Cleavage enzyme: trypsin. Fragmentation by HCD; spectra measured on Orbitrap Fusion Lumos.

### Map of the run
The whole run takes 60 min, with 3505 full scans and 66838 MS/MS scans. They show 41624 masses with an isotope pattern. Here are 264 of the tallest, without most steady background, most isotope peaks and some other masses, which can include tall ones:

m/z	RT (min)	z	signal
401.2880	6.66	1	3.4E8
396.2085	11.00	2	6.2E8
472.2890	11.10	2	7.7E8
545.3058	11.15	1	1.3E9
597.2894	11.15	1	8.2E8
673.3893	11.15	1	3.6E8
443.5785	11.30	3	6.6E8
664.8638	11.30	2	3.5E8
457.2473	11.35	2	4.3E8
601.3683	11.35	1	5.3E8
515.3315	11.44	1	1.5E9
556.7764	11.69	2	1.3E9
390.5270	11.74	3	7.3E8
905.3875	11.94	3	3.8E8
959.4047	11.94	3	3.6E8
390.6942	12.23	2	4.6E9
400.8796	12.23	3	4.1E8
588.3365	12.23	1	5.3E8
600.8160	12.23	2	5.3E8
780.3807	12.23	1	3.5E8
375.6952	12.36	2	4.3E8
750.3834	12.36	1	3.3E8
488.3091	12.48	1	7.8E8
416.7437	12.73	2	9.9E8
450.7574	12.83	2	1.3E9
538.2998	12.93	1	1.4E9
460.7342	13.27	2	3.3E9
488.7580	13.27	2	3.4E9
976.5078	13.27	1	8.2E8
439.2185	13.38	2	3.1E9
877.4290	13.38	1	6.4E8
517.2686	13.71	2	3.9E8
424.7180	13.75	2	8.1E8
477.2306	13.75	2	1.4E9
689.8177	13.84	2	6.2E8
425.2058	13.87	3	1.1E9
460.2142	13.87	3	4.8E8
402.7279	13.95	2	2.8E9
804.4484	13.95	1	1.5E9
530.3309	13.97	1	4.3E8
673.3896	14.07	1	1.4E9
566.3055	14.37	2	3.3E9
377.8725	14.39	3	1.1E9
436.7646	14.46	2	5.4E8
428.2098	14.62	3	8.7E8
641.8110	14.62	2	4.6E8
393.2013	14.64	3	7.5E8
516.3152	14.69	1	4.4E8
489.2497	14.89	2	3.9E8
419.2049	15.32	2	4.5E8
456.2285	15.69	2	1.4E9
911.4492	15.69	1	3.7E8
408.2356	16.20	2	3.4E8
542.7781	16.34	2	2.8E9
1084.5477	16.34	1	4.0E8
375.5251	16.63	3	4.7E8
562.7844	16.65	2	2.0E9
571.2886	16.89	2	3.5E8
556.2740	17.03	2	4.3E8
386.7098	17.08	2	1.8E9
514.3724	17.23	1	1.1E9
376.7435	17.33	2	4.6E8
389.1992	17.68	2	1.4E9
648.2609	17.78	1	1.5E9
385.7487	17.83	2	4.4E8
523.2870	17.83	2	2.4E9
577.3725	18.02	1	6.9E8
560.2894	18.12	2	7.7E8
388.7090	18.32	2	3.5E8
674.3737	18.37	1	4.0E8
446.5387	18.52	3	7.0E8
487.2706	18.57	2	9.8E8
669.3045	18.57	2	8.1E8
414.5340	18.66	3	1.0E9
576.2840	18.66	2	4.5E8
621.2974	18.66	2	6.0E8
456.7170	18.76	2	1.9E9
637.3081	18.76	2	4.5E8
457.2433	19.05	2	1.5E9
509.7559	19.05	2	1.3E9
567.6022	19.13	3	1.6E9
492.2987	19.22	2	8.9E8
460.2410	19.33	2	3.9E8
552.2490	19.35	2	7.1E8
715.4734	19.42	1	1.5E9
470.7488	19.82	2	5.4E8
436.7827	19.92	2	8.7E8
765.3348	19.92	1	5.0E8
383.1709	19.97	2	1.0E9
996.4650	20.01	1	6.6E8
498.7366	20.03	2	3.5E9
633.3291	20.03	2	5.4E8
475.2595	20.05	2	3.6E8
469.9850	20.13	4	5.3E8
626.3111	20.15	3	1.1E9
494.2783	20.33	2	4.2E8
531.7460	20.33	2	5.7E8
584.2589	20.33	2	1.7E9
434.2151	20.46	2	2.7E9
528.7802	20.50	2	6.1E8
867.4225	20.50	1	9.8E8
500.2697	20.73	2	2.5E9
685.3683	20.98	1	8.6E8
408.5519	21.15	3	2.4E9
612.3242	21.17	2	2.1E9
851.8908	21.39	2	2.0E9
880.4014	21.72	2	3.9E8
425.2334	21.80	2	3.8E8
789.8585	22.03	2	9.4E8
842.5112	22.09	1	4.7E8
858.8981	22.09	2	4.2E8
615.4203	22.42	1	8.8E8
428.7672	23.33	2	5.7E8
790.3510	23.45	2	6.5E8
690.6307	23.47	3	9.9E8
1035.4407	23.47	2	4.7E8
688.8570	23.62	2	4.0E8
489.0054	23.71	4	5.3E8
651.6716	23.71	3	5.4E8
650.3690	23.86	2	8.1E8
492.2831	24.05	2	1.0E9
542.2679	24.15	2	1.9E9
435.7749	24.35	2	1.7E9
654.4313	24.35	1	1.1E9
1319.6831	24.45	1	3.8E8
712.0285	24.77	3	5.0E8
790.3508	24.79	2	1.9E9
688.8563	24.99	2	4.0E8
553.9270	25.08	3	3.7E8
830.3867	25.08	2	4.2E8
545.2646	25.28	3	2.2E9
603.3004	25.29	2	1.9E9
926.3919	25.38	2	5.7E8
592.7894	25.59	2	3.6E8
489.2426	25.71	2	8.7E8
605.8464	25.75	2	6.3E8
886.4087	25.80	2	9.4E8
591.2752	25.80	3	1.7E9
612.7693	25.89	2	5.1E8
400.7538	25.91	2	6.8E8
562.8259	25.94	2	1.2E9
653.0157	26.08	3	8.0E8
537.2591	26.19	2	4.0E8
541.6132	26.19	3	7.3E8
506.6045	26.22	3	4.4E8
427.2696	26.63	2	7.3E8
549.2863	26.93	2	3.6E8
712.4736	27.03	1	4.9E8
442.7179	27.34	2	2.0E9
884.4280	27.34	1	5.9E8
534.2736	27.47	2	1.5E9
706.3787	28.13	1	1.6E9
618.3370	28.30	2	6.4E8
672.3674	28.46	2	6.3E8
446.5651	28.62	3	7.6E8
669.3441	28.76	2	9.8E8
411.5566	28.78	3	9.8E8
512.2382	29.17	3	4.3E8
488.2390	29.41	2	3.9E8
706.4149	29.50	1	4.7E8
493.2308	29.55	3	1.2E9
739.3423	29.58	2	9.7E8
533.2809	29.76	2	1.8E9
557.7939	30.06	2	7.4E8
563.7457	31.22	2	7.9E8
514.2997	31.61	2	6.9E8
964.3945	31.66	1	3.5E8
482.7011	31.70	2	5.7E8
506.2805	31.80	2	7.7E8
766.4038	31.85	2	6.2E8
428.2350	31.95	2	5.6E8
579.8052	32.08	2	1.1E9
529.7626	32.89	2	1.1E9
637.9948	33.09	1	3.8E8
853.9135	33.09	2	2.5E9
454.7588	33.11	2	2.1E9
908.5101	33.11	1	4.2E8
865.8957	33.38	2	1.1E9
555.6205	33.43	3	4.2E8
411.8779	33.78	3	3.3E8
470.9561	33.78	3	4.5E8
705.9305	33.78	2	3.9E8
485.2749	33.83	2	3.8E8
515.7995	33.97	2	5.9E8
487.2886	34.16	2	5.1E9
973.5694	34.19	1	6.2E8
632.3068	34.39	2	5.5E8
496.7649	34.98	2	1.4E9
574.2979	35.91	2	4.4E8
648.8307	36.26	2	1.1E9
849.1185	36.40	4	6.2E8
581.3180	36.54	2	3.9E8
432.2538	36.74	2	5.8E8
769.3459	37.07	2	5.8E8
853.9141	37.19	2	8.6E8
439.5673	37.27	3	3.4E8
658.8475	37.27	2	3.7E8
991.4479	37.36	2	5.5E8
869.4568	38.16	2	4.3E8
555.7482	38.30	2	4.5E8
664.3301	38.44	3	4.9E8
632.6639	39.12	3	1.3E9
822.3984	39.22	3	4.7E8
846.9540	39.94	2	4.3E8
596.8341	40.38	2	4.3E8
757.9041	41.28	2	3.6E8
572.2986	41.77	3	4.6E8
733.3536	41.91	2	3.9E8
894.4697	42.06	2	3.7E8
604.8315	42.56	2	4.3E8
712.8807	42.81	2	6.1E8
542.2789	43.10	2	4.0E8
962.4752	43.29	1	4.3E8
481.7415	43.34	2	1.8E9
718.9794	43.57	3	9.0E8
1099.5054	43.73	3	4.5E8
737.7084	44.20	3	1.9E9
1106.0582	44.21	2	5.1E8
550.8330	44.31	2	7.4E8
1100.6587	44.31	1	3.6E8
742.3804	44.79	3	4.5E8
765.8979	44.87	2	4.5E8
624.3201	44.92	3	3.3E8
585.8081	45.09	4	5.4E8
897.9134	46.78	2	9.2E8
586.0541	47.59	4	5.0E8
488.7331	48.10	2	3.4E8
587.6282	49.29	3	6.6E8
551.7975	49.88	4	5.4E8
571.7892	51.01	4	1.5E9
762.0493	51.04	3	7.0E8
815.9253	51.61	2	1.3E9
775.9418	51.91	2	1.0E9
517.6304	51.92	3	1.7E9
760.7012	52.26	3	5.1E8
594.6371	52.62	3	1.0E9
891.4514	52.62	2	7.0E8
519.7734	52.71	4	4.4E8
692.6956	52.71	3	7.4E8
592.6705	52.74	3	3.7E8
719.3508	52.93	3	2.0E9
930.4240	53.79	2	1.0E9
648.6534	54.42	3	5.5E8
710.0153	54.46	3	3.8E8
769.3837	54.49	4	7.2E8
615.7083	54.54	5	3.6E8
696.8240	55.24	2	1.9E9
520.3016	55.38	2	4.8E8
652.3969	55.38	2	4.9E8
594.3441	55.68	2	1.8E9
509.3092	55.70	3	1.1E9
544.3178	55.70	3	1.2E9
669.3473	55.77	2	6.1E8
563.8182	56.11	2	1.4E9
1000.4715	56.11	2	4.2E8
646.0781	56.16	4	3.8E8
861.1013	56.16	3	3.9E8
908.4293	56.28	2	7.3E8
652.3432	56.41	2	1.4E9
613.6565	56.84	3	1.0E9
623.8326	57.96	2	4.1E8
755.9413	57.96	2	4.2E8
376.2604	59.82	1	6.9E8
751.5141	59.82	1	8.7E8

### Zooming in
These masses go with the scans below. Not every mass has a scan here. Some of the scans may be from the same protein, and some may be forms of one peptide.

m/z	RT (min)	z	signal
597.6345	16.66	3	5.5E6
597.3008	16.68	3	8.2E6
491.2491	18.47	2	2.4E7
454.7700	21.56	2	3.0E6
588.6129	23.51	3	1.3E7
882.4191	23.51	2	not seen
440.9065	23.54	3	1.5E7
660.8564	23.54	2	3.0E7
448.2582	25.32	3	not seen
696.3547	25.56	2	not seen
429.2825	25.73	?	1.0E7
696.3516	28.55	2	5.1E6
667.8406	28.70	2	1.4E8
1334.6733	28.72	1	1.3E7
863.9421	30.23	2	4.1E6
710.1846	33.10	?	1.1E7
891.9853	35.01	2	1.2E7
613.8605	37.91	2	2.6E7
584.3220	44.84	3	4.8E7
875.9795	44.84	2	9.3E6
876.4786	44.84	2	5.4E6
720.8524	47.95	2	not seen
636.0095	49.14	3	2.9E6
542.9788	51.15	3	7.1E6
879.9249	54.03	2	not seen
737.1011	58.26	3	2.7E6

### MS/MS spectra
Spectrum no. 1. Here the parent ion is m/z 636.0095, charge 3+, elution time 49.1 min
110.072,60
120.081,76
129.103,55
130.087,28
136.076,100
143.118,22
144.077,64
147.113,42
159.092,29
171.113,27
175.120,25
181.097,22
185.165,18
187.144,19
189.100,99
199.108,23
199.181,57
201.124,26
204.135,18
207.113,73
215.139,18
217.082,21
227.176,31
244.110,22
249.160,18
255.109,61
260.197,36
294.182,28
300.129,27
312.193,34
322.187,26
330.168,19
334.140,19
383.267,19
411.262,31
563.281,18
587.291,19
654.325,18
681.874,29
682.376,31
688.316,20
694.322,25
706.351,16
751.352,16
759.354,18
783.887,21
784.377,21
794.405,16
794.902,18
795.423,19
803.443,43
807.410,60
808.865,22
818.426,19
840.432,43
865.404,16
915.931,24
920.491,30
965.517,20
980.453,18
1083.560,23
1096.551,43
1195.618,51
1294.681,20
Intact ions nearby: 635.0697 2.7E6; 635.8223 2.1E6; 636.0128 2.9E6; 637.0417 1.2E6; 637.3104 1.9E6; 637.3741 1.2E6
Leading candidate: LIISEHLDLLANHDFR
Match probability: 0.65
Interpreted peaks: immonium H (110.072), immonium F (120.081), y_1+ (175.120), a_2+ (199.181), b_2+ (227.176), y_2+ (322.187), int ISE (330.168), y_5+ (688.316), y_6+ (759.354), y_13++ (783.887), y_14++ (840.432), y_10-H2O+ (1195.618)

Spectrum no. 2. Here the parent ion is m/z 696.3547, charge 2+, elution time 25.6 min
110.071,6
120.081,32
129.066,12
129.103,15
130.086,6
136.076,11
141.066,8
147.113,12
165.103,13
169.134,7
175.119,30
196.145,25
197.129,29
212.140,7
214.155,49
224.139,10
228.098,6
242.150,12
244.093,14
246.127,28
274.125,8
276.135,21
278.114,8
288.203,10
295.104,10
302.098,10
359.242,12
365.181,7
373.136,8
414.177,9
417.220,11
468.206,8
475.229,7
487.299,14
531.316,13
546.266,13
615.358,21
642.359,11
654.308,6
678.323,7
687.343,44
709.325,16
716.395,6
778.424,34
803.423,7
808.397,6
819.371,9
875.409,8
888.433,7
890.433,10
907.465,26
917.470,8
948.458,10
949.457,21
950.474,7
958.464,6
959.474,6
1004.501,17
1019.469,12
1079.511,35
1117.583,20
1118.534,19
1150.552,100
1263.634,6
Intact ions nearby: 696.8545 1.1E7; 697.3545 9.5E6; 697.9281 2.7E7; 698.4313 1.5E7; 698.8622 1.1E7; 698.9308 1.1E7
Leading candidate: QIAD[+57.0215]EYQQALR
Match probability: 0.90
Interpreted peaks: immonium Y (136.076), y_1+ (175.119), a_2+ (214.155), b_2-H2O+ (224.139), b_2+ (242.150), int AD[+57.0215] (244.093), y_2+ (288.203), int D[+57.0215]E (302.098), y_3+ (359.242), int AD[+57.0215]E (373.136), b_4-NH3+ (468.206), y_4+ (487.299), y_5+ (615.358), parent-H2O++ (687.343), y_6+ (778.424), y_7-NH3+ (890.433), y_7+ (907.465), y_8+ (1079.511), y_9+ (1150.552), y_10+ (1263.634)

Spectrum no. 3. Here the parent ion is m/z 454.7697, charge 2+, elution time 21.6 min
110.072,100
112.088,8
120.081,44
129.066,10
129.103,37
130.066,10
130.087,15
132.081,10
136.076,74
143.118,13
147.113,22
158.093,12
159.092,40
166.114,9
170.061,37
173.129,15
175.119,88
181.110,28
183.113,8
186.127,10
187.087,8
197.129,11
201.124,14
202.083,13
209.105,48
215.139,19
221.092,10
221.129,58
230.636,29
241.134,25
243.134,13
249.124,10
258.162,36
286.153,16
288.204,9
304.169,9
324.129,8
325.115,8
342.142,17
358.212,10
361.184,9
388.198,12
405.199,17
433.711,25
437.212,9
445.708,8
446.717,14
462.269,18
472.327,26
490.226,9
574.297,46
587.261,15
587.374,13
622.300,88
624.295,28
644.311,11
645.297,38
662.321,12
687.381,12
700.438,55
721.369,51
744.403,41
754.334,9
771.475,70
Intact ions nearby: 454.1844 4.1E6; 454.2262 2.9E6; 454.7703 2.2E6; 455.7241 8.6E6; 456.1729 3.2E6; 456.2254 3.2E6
Leading candidate: HALDLIAR
Match probability: 0.98
Interpreted peaks: immonium H (110.072), immonium R-NH3 (112.088), y_1-NH3+ (158.093), y_1+ (175.119), a_2+ (181.110), b_2+ (209.105), b_4+ (437.212), y_4+ (472.327), y_6+ (700.438), y_7+ (771.475)

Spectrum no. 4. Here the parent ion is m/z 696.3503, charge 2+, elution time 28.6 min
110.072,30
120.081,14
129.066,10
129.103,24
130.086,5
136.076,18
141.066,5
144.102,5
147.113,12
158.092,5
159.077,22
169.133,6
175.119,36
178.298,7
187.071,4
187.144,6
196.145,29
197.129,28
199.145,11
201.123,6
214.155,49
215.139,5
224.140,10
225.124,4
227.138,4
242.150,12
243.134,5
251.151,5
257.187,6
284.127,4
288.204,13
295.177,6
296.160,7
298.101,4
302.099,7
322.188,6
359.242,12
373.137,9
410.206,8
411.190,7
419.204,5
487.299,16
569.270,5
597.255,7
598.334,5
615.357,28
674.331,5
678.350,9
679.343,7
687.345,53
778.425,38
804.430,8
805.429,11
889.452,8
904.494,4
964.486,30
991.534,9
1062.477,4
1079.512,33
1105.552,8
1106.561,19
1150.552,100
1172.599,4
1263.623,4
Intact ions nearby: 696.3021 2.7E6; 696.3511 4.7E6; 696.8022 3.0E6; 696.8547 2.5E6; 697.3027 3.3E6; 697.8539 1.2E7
The same precursor as scan 2, but 3 min later. A modification may sit on another residue here, which would move the fragments between the two sites. Shared peaks include scan 2's y_1+, y_2+, y_3+, y_4+, y_5+, y_6+, y_8+ and y_9+.
Leading candidate: QIADE[+57.0215]YQQALR
Match probability: 0.75
Interpreted peaks: immonium Y (136.076), y_1-NH3+ (158.092), int AD-CO (159.077), y_1+ (175.119), int AD (187.071), a_2+ (214.155), b_2-H2O+ (224.140), b_2-NH3+ (225.124), b_2+ (242.150), y_2+ (288.204), b_3-H2O+ (295.177), b_3-NH3+ (296.160), int DE[+57.0215] (302.099), y_3+ (359.242), int ADE[+57.0215] (373.137), b_4-H2O+ (410.206), b_4-NH3+ (411.190), y_4+ (487.299), b_5-NH3+ (597.255), y_5-NH3+ (598.334), y_5+ (615.357), parent-H2O++ (687.345), y_6+ (778.425), y_7+ (964.486), y_8-NH3+ (1062.477), y_8+ (1079.512), y_9+ (1150.552)

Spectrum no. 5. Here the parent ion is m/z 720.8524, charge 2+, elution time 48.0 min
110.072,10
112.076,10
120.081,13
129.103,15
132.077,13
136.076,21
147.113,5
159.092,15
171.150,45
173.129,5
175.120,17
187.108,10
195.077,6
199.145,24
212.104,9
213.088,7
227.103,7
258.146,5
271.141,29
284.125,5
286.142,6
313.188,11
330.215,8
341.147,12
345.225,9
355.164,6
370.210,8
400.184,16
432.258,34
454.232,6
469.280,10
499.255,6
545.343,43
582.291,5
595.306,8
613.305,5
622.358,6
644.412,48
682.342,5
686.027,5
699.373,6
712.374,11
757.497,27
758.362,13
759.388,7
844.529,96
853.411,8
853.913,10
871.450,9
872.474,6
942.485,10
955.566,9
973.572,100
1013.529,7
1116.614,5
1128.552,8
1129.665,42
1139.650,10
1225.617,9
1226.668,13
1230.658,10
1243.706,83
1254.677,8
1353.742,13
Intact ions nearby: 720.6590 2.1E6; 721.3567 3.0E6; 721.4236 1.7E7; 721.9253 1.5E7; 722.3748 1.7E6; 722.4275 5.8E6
Leading candidate: GSAPDAALYWYAR
Match probability: 0.90
Interpreted peaks: immonium Y (136.076), immonium W (159.092), y_1+ (175.120), y_4+ (595.306), y_10++ (613.305), y_5+ (758.362), y_6+ (871.450), y_7+ (942.485), y_8+ (1013.529), y_9+ (1128.552), y_10+ (1225.617)

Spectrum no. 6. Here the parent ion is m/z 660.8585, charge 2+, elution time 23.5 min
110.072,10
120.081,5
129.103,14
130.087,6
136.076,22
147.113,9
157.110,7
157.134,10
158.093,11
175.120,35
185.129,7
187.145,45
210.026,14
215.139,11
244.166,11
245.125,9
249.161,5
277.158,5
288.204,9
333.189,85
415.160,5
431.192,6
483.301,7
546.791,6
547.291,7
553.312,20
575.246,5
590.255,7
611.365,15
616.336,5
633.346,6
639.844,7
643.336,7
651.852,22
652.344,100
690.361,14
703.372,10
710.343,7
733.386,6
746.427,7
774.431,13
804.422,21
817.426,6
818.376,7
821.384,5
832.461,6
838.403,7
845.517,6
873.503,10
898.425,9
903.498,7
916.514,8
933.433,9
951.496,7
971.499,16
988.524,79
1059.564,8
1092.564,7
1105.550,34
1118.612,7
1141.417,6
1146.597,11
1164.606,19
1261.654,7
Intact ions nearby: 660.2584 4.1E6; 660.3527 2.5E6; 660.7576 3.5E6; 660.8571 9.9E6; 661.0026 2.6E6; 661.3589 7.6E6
Leading candidate: RGGVIQYVDASR
Match probability: 0.99
Interpreted peaks: immonium Y (136.076), y_1-H2O+ (157.110), y_1-NH3+ (158.093), y_1+ (175.120), y_2-NH3+ (245.125), y_3+ (333.189), y_4-NH3+ (431.192), b_5+ (483.301), y_5+ (547.291), b_6+ (611.365), parent-H2O++ (651.852), parent-NH3++ (652.344), y_6+ (710.343), b_7+ (774.431), y_7-NH3+ (821.384), y_7+ (838.403), b_8+ (873.503), y_8+ (951.496), b_9-NH3+ (971.499), b_9+ (988.524), b_10+ (1059.564), b_11+ (1146.597), y_11+ (1164.606)

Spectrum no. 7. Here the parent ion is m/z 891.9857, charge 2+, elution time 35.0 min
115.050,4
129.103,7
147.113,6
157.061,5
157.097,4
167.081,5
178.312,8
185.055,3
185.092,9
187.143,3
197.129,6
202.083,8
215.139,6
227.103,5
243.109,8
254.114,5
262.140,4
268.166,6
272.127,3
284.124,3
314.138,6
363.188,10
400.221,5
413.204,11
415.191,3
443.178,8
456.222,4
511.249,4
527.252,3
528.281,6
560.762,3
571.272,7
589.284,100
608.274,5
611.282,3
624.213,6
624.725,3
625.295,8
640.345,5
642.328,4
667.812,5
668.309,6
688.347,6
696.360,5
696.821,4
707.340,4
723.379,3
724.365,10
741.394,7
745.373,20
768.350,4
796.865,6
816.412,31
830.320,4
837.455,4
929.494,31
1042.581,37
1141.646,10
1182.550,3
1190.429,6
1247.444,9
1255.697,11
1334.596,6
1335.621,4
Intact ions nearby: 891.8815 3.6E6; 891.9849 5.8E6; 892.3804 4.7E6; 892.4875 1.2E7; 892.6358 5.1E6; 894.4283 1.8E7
Leading candidate: LTANQNLIVAGVPESEK
Match probability: 0.85
Other candidates: LTANQNLVIAGVPESEK, 0.15
These differ by one swap of neighbours.
Interpreted peaks, taking the likeliest candidate: y_1-H2O+ (129.103), y_1+ (147.113), int GV (157.097), a_2+ (187.143), b_2-H2O+ (197.129), b_2+ (215.139), int PE (227.103), int NQ (243.109), b_3-H2O+ (268.166), int PES (314.138), y_3+ (363.188), b_4+ (400.221), int VPES (413.204), int PESE (443.178), b_5-NH3+ (511.249), b_5+ (528.281), y_5-H2O+ (571.272), y_5+ (589.284), b_6-NH3+ (625.295), b_6+ (642.328), y_6+ (688.347), y_7+ (745.373), y_8+ (816.412), y_11+ (1141.646), y_12+ (1255.697)

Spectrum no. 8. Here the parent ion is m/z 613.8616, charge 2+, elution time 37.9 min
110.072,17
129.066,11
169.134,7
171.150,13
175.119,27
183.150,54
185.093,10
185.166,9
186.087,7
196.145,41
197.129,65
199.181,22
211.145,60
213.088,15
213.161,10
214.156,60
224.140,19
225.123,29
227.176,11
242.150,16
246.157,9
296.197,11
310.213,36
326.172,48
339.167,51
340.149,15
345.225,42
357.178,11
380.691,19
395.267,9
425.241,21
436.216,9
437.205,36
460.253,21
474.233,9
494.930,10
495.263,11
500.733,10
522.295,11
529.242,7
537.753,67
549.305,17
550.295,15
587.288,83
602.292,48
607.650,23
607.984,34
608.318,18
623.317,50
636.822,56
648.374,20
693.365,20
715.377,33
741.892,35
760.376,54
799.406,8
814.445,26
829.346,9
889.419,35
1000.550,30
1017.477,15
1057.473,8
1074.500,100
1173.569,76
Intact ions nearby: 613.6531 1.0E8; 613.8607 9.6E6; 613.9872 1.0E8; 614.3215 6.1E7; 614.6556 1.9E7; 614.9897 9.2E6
Leading candidate: LISVVLGAPSDR
Match probability: 0.90
Interpreted peaks: y_1+ (175.119), a_2+ (199.181), b_2+ (227.176), b_3-H2O+ (296.197), b_4-H2O+ (395.267), y_4+ (474.233), y_6+ (602.292), y_7+ (715.377), y_8+ (814.445), y_10+ (1000.550)
Probable second peptide in the scan: QLDPLVVGQEHYDVAR [z=3] - b_2+ (242.150), y_2+ (246.157), y_3+ (345.225), b_3+ (357.178), y_4+ (460.253), y_5+ (623.317), y_6+ (760.376), y_7+ (889.419), y_8+ (1017.477), y_9+ (1074.500), y_10+ (1173.569)

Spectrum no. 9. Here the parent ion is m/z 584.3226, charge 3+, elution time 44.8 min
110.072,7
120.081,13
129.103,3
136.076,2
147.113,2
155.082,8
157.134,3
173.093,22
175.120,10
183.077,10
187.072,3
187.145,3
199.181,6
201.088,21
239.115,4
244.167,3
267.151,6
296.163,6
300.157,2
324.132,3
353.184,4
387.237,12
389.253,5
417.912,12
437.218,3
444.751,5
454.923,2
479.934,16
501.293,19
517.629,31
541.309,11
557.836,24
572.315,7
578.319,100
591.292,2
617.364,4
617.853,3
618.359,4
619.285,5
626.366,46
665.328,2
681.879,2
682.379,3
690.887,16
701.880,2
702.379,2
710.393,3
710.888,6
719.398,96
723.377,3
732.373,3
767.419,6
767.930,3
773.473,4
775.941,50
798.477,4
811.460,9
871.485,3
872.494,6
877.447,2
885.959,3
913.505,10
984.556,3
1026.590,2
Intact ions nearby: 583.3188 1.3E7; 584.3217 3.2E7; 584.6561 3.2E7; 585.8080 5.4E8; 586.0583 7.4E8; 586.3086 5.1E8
Leading candidate: EALGEHILDRVETIR
Match probability: 0.99
Interpreted peaks: immonium H (110.072), a_2+ (173.093), y_1+ (175.120), b_2-H2O+ (183.077), int GE (187.072), b_2+ (201.088), b_3-H2O+ (296.163), int LGE (300.157), int GEH (324.132), b_4-H2O+ (353.184), y_6++ (387.237), y_3+ (389.253), int LGEH (437.218), y_7++ (444.751), y_12+++ (479.934), y_8++ (501.293), y_13+++ (517.629), y_14+++ (541.309), y_9++ (557.836), parent-H2O+++ (578.319), y_5+ (617.364), y_10-NH3++ (617.853), y_10-NH3++ M+1 (618.359), b_6-H2O+ (619.285), y_10++ (626.366), y_11-H2O++ (681.879), y_11-NH3++ (682.379), y_11++ (690.887), y_12-H2O++ (710.393), y_12-NH3++ (710.888), y_12++ (719.398), b_13-H2O++ (723.377), y_6+ (773.473), y_13++ (775.941), y_14++ (811.460), y_8-NH3+ (984.556)

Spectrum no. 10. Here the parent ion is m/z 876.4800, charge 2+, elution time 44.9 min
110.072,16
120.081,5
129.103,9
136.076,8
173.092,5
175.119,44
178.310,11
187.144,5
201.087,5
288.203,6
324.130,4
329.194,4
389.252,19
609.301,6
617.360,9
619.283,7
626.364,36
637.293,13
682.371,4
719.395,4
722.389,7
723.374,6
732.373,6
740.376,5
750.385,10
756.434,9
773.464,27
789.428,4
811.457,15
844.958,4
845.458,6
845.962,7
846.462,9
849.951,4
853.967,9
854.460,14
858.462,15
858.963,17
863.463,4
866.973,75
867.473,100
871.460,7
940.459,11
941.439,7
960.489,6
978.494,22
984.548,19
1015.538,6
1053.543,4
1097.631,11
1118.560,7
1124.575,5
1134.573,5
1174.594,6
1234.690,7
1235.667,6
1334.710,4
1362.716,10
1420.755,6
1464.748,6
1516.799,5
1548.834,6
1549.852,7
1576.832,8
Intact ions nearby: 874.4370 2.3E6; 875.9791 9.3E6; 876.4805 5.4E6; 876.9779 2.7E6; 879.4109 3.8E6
Leading candidate: EALGEHILDRVETIR isolated at M+1
Match probability: 0.99
Interpreted peaks: immonium H (110.072), a_2+ (173.092), y_1+ (175.119), b_2+ (201.087), y_2+ (288.203), int GEH (324.130), y_3+ (389.252), a_6+ (609.301), y_5+ (617.360), b_6-H2O+ (619.283), y_10++ (626.364), b_6+ (637.293), y_11-NH3++ (682.371), y_12++ (719.395), a_7+ (722.389), b_13-H2O++ (723.374), b_13++ (732.373), b_7+ (750.385), y_6-NH3+ (756.434), y_6+ (773.464), y_14++ (811.457), b_8-H2O+ (845.458), b_8-H2O+ M+1 (846.462), b_8+ (863.463), parent-H2O++ (866.973), parent-NH3++ (867.473), y_7-NH3+ (871.460), b_9-H2O+ (960.489), b_9+ (978.494), y_8-NH3+ (984.548), y_9-NH3+ (1097.631), y_10-NH3+ (1234.690), a_12+ (1334.710), b_12+ (1362.716), y_12-NH3+ (1420.755), a_14+ (1548.834), b_14+ (1576.832)

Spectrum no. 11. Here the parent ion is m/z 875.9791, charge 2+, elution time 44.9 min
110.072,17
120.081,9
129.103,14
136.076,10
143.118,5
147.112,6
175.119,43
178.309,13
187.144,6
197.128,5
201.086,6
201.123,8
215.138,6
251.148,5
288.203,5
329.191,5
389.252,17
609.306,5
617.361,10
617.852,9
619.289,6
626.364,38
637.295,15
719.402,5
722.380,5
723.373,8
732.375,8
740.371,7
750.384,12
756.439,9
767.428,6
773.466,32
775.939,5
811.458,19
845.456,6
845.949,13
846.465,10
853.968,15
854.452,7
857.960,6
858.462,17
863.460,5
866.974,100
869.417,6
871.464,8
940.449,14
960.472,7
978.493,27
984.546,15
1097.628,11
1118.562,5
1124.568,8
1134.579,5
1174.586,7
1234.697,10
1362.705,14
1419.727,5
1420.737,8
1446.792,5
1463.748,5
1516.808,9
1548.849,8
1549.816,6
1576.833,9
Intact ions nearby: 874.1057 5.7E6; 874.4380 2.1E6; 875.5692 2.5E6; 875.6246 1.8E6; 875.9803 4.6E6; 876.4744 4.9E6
The same neutral mass as scan 9, at another charge and at about the same time. Recurring here: that scan's y_1+, y_3+, y_5+, y_6+, y_10++, y_12++, y_13++ and y_14++.
Leading candidate: EALGEHILDRVETIR
Match probability: 0.99
Interpreted peaks: immonium H (110.072), y_1+ (175.119), int TI-CO (187.144), int TI-H2O (197.128), b_2+ (201.086), int TI (215.138), int HI (251.148), y_2+ (288.203), y_3+ (389.252), y_5+ (617.361), y_10-NH3++ (617.852), b_6-H2O+ (619.289), y_10++ (626.364), b_6+ (637.295), y_12++ (719.402), a_7+ (722.380), b_13-H2O++ (723.373), b_13++ (732.375), b_7+ (750.384), y_6-NH3+ (756.439), y_13-NH3++ (767.428), y_6+ (773.466), y_13++ (775.939), y_14++ (811.458), b_8-H2O+ (845.456), b_8+ (863.460), parent-H2O++ (866.974), y_7-NH3+ (871.464), b_9-H2O+ (960.472), b_9+ (978.493), y_8-NH3+ (984.546), y_9-NH3+ (1097.628), b_10+ (1134.579), y_10-NH3+ (1234.697), b_12+ (1362.705), y_12-NH3+ (1420.737), b_13+ (1463.748), a_14+ (1548.849), b_14+ (1576.833)

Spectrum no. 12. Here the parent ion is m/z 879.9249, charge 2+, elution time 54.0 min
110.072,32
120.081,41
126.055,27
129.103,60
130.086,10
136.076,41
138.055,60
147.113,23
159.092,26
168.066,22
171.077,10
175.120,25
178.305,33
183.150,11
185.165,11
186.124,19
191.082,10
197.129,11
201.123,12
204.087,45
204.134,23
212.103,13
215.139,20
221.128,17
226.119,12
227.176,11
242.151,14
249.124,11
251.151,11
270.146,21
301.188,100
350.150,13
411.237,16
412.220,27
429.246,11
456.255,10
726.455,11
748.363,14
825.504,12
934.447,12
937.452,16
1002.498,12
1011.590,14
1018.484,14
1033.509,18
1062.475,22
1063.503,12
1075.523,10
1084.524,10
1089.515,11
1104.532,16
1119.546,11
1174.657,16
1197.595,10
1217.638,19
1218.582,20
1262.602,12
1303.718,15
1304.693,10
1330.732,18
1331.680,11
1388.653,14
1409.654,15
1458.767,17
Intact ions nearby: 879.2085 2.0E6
Leading candidate: KTSASSASASNSSRSSSR isolated at M+1
Match probability: 0.25
Other candidates: EQLGLEMSYVVYDGR, 0.20
More than one peptide fits the precursor and some of the fragments.
Interpreted peaks, taking the likeliest candidate: y_1+ (175.120), y_7-H2O+ (748.363), b_12-NH3+ (1062.475), b_15+ (1409.654)

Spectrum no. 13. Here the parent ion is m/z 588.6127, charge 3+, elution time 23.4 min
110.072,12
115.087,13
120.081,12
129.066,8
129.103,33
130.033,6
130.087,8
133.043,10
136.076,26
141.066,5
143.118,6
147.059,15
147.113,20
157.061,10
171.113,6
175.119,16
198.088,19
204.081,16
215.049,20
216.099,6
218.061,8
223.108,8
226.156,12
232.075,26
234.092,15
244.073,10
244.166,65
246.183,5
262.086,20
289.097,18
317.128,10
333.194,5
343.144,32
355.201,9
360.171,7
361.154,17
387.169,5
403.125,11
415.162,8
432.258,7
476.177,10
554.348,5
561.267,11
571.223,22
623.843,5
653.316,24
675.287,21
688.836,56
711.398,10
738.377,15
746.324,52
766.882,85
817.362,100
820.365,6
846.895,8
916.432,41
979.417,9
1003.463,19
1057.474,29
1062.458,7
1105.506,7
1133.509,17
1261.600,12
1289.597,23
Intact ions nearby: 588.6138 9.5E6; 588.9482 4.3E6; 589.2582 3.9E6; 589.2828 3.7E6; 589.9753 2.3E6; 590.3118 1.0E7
Leading candidate: AC[+57.0215]GVAGVR[+14.0157]PGEYC[+57.0215]EPK
Match probability: 0.80
Other candidates: AC[+57.0215]GVAGVRPGE[+14.0157]YC[+57.0215]EPK, 0.05
Localization is not certain.
Interpreted peaks, taking the likeliest candidate: y_1-H2O+ (129.103), y_1-NH3+ (130.087), immonium C(cam) (133.043), immonium Y (136.076), y_1+ (147.113), a_2+ (204.081), y_2-H2O+ (226.156), b_2+ (232.075), y_2+ (244.166), b_3+ (289.097), int C[+57.0215]GV (317.128), y_3-H2O+ (355.201), y_11++ (653.316), y_12++ (688.836), y_13++ (738.377), y_14++ (766.882), y_15++ (846.895), y_8+ (979.417)

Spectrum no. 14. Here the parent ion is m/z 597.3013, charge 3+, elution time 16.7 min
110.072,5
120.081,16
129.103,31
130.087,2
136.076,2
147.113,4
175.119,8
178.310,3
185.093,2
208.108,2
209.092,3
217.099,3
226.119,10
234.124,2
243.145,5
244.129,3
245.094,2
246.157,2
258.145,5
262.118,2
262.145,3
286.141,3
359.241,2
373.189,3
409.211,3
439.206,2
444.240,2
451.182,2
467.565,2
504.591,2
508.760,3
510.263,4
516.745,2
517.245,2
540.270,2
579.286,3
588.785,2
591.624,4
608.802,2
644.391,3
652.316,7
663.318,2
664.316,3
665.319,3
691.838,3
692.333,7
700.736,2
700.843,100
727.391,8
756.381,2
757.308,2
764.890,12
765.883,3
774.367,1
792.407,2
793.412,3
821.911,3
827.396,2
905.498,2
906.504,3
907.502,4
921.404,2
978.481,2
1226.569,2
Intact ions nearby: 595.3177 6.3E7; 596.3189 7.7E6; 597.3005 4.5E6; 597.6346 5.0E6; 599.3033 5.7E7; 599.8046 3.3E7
Leading candidate: FNKPSAEEQDREALR
Match probability: 0.99
Interpreted peaks: immonium F (120.081), y_1+ (175.119), int PS (185.093), a_2+ (234.124), int NK (243.145), b_2-NH3+ (245.094), b_2+ (262.118), y_3+ (359.241), b_3-NH3+ (373.189), y_7++ (444.240), y_12+++ (467.565), y_8++ (508.760), y_13+++ (510.263), parent-NH3+++ (591.624), y_10++ (608.802), y_5+ (644.391), y_11++ (652.316), y_12-H2O++ (691.838), y_12-NH3++ (692.333), y_12++ (700.843), y_13++ (764.890), y_14++ (821.911)

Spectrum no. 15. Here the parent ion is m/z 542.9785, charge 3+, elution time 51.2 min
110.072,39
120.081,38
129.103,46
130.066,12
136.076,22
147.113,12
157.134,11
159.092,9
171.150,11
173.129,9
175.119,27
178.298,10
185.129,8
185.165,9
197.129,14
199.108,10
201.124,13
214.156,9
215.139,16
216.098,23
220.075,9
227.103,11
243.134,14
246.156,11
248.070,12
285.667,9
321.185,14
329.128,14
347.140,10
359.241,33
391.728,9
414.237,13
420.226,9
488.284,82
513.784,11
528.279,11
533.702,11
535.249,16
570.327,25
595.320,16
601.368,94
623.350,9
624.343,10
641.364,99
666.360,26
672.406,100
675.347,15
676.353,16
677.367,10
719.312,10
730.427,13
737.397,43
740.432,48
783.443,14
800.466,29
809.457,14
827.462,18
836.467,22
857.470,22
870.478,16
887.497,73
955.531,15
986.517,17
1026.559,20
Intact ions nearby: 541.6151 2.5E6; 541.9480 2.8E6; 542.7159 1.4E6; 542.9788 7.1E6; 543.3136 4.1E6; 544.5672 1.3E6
Leading candidate: KALEQAVSQALELAR
Match probability: 0.99
Interpreted peaks: int AL-CO (157.134), y_1+ (175.119), int AL (185.129), int LE-CO (215.139), int SQ (216.098), int LE (243.134), y_2+ (246.156), b_5++ (285.667), b_6++ (321.185), y_3+ (359.241), y_7-H2O++ (391.728), b_8++ (414.237), y_4+ (488.284), b_10++ (513.784), b_5+ (570.327), y_5+ (601.368), b_6-H2O+ (623.350), b_6-NH3+ (624.343), b_6+ (641.364), y_6+ (672.406), b_7+ (740.432), y_7-NH3+ (783.443), y_7+ (800.466), b_8-H2O+ (809.457), b_8+ (827.462), y_8-NH3+ (870.478), y_8+ (887.497), b_9+ (955.531), b_10+ (1026.559)

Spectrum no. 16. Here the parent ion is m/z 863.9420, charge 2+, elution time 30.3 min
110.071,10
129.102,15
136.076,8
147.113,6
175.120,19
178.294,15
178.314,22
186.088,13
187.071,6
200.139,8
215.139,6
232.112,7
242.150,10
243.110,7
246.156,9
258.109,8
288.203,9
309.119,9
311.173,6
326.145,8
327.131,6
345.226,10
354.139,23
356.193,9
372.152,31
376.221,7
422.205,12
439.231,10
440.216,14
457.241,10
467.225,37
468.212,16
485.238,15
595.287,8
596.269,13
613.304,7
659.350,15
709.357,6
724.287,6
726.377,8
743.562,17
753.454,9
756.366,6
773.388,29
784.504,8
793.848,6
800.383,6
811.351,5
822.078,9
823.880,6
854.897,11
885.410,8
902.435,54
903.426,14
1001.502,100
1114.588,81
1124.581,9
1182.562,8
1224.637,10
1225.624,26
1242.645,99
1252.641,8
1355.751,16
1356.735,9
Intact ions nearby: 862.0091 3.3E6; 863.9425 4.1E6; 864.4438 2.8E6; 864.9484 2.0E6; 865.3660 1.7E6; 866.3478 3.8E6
Leading candidate: EGANIQIVQ[+0.9840]NGQEVAR
Match probability: 0.90
Other candidates: EGANIQIVQN[+0.9840]GQEVAR, 0.10
Localization is not certain.
Interpreted peaks, taking the likeliest candidate: y_1+ (175.120), int AN (186.088), b_2+ (187.071), int IQ (242.150), int GAN (243.110), y_2+ (246.156), b_3+ (258.109), y_3+ (345.226), b_4-H2O+ (354.139), int NIQ (356.193), b_4+ (372.152), y_4-NH3+ (457.241), b_5-H2O+ (467.225), b_5-NH3+ (468.212), b_5+ (485.238), b_6-H2O+ (595.287), b_6-NH3+ (596.269), b_6+ (613.304), y_6+ (659.350), b_7-NH3+ (709.357), b_7+ (726.377), y_7-NH3+ (756.366), y_7+ (773.388), y_8-NH3+ (885.410), y_8+ (902.435), y_9+ (1001.502), y_10+ (1114.588), y_11-H2O+ (1224.637), y_11-NH3+ (1225.624), y_11+ (1242.645)

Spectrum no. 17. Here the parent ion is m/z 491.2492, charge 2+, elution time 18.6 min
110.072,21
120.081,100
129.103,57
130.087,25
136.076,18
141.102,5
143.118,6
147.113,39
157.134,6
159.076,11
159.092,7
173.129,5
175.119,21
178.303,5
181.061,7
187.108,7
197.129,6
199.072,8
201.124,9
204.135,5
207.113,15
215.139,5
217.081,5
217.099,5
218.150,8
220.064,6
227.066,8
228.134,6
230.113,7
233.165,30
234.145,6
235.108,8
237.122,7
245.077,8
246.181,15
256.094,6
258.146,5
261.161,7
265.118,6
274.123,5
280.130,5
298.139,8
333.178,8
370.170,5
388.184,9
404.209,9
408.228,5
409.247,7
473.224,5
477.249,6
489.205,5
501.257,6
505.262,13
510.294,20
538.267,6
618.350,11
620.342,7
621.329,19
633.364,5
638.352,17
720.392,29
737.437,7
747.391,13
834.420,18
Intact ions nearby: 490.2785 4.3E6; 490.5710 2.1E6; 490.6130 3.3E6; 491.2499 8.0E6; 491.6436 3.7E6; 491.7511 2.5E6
Leading candidate: EDVQTYVK
Match probability: 0.99
Interpreted peaks: y_1-H2O+ (129.103), y_1-NH3+ (130.087), immonium Y (136.076), y_1+ (147.113), a_2+ (217.081), b_2-H2O+ (227.066), b_2+ (245.077), y_2+ (246.181), y_3+ (409.247), y_4+ (510.294), y_5-H2O+ (620.342), y_5-NH3+ (621.329), y_5+ (638.352), y_6-NH3+ (720.392)

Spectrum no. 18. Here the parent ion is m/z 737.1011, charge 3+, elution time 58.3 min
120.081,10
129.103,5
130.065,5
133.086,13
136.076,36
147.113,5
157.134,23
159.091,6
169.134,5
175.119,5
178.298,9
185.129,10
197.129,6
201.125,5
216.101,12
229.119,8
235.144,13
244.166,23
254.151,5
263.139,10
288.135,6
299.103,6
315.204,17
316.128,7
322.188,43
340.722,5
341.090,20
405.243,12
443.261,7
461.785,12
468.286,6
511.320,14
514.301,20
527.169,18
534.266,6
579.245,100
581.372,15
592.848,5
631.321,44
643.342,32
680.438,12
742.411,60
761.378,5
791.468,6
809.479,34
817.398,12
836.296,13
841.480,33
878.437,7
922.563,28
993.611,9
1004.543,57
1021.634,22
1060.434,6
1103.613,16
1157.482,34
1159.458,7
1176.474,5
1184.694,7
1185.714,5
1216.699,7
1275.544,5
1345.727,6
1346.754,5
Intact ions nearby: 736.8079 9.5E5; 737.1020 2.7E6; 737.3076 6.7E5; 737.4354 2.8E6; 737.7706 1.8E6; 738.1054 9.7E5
Leading candidate: ALPVGTLLVELVYVVEAQAPK
Match probability: 0.99
Interpreted peaks: y_1-H2O+ (129.103), immonium Y (136.076), y_1+ (147.113), a_2+ (157.134), b_2+ (185.129), y_2+ (244.166), int PVG (254.151), y_3+ (315.204), y_4+ (443.261), int PVGTL (468.286), y_5+ (514.301), y_6+ (643.342), y_7+ (742.411), y_8+ (841.480), y_9+ (1004.543), y_10+ (1103.613), y_11+ (1216.699)

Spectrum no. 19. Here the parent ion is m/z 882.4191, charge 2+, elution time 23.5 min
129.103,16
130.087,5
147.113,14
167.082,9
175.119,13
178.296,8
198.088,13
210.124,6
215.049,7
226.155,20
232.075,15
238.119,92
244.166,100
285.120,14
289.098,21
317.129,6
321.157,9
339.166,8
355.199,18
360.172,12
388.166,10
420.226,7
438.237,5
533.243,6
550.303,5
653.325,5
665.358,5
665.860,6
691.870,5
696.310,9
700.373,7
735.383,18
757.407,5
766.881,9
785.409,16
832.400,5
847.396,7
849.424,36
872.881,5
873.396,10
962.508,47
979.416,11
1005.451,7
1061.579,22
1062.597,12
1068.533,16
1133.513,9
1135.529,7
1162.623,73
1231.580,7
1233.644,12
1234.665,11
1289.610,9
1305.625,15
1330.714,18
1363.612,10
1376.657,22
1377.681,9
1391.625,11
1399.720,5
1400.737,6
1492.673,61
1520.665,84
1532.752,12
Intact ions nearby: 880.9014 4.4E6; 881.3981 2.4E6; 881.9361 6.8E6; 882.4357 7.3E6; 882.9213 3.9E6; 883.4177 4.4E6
Leading candidate: AC[+57.0215]GVAGVR[+14.0157]PGEYC[+57.0215]EPK
Match probability: 0.60
Interpreted peaks: y_1-H2O+ (129.103), y_1-NH3+ (130.087), y_1+ (147.113), y_2-H2O+ (226.155), b_2+ (232.075), y_2+ (244.166), b_3+ (289.098), int C[+57.0215]GV (317.129), y_3-H2O+ (355.199), a_4+ (360.172), b_4+ (388.166), y_4+ (533.243), y_11++ (653.325), y_5+ (696.310), y_14++ (766.881), b_8+ (785.409), parent-H2O++ (873.396), y_8+ (979.416), b_11+ (1068.533), b_12+ (1231.580), y_11+ (1305.625), y_12+ (1376.657), b_13+ (1391.625), a_14+ (1492.673), b_14+ (1520.665), y_14+ (1532.752)

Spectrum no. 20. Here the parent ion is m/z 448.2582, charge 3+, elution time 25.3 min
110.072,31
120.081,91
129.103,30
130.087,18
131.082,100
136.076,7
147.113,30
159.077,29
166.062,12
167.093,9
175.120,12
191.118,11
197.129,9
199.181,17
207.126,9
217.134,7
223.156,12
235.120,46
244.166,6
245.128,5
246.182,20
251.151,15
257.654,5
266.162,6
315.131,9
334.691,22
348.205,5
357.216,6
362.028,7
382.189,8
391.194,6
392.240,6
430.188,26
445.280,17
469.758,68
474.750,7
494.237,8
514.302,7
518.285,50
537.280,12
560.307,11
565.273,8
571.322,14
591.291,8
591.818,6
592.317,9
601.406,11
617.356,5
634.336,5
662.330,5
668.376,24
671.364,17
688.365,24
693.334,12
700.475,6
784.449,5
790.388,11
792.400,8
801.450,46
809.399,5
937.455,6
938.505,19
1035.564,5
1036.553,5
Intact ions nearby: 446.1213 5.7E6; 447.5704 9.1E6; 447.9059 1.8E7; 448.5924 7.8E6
Leading candidate: QIDKIQLEEVK
Match probability: 0.60
Interpreted peaks: y_1-H2O+ (129.103), y_1-NH3+ (130.087), y_1+ (147.113), y_2+ (246.182), y_3-H2O+ (357.216), y_5+ (617.356)
Probable second peptide in the scan: SAFPHLQDAQVK [z=3] - b_2+ (159.077), y_4+ (445.280), y_5+ (560.307), y_6+ (688.365), y_7+ (801.450), y_8+ (938.505), y_9+ (1035.564)

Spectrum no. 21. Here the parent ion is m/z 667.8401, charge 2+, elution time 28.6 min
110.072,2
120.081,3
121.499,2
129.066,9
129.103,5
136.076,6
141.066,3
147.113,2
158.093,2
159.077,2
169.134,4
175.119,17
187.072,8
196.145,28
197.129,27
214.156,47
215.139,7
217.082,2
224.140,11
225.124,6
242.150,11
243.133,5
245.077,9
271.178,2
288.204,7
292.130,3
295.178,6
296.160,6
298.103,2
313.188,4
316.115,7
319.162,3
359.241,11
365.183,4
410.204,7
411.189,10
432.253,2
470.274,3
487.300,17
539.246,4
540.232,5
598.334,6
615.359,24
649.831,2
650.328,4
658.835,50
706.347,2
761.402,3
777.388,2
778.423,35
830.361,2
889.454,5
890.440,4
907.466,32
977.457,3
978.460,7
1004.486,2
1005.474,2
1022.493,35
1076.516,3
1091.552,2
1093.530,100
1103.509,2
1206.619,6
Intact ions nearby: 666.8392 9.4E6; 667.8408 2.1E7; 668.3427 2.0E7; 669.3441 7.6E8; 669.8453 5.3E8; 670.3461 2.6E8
Against scan 2, this peptide measures about 57.03 Da lighter. Shared peaks include scan 2's b_2+, y_1+, y_2+, y_3+, y_4+, y_5+, y_6+ and y_7+. Shifted by that mass: that scan's y_8+ to 1022.493, y_9+ to 1093.530, y_10+ to 1206.619.
Leading candidate: QIADEYQQALR
Match probability: 0.99
Interpreted peaks: immonium Y (136.076), y_1-NH3+ (158.093), int AD-CO (159.077), y_1+ (175.119), int AD (187.072), a_2+ (214.156), int DE-CO (217.082), b_2-H2O+ (224.140), b_2-NH3+ (225.124), b_2+ (242.150), int DE (245.077), y_2-NH3+ (271.178), y_2+ (288.204), int YQ (292.130), b_3-H2O+ (295.178), b_3-NH3+ (296.160), int ADE-H2O (298.103), b_3+ (313.188), int ADE (316.115), y_3+ (359.241), b_4-H2O+ (410.204), b_4-NH3+ (411.189), y_4-NH3+ (470.274), y_4+ (487.300), b_5-H2O+ (539.246), b_5-NH3+ (540.232), y_5-NH3+ (598.334), y_5+ (615.359), parent-H2O++ (658.835), y_6-NH3+ (761.402), y_6+ (778.423), y_7-H2O+ (889.454), y_7-NH3+ (890.440), y_7+ (907.466), y_8-H2O+ (1004.486), y_8-NH3+ (1005.474), y_8+ (1022.493), y_9+ (1093.530), y_10+ (1206.619)

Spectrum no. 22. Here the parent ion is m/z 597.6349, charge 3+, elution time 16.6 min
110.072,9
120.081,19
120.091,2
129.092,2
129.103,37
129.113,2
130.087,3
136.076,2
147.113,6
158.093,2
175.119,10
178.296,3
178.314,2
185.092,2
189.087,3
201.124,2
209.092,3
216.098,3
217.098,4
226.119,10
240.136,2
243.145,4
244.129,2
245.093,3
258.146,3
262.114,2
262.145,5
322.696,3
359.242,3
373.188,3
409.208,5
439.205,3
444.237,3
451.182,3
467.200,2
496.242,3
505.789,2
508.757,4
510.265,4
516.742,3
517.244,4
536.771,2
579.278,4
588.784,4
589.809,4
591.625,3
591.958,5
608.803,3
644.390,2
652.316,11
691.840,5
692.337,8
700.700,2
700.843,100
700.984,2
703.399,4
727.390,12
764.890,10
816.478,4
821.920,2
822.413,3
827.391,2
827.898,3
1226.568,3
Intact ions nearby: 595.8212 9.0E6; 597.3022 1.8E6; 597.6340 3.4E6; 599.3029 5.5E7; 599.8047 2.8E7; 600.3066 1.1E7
Leading candidate: FNKPSAEEQDREALR isolated at M+1
Match probability: 0.99
Interpreted peaks: immonium F (120.081), immonium R (129.113), y_1-NH3+ (158.093), y_1+ (175.119), int PS (185.092), int NK (243.145), b_2-NH3+ (245.093), b_2+ (262.114), y_5++ (322.696), y_3+ (359.242), b_3-NH3+ (373.188), y_7++ (444.237), y_8++ (508.757), y_13+++ (510.265), parent-NH3+++ (591.625), parent-NH3+++ M+1 (591.958), y_10++ (608.803), y_5+ (644.390), y_11++ (652.316), y_12-H2O++ (691.840), y_12-NH3++ (692.337), y_12++ (700.843), y_13++ (764.890), y_14++ (821.920)

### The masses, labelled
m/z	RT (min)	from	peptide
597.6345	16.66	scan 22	FNKPSAEEQDREALR isolated at M+1
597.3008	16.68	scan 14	FNKPSAEEQDREALR
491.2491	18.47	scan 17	EDVQTYVK
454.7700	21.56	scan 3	HALDLIAR
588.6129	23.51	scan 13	AC[+57.0215]GVAGVR[+14.0157]PGEYC[+57.0215]EPK (site uncertain)
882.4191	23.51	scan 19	AC[+57.0215]GVAGVR[+14.0157]PGEYC[+57.0215]EPK (uncertain)
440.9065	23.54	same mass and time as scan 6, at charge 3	RGGVIQYVDASR
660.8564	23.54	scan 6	RGGVIQYVDASR
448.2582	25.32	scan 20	QIDKIQLEEVK (uncertain)
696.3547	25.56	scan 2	QIAD[+57.0215]EYQQALR
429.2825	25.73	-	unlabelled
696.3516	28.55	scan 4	QIADE[+57.0215]YQQALR (uncertain)
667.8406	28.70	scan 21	QIADEYQQALR
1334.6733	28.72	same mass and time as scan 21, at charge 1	QIADEYQQALR
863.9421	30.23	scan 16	EGANIQIVQ[+0.9840]NGQEVAR (site uncertain)
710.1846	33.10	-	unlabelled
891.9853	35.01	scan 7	LTANQNLIVAGVPESEK
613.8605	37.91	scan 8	LISVVLGAPSDR
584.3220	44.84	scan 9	EALGEHILDRVETIR
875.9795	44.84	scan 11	EALGEHILDRVETIR
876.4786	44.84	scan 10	EALGEHILDRVETIR isolated at M+1
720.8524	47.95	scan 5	GSAPDAALYWYAR
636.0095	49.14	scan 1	LIISEHLDLLANHDFR (uncertain)
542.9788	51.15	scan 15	KALEQAVSQALELAR
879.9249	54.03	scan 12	KTSASSASASNSSRSSSR isolated at M+1 (only a guess)
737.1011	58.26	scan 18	ALPVGTLLVELVYVVEAQAPK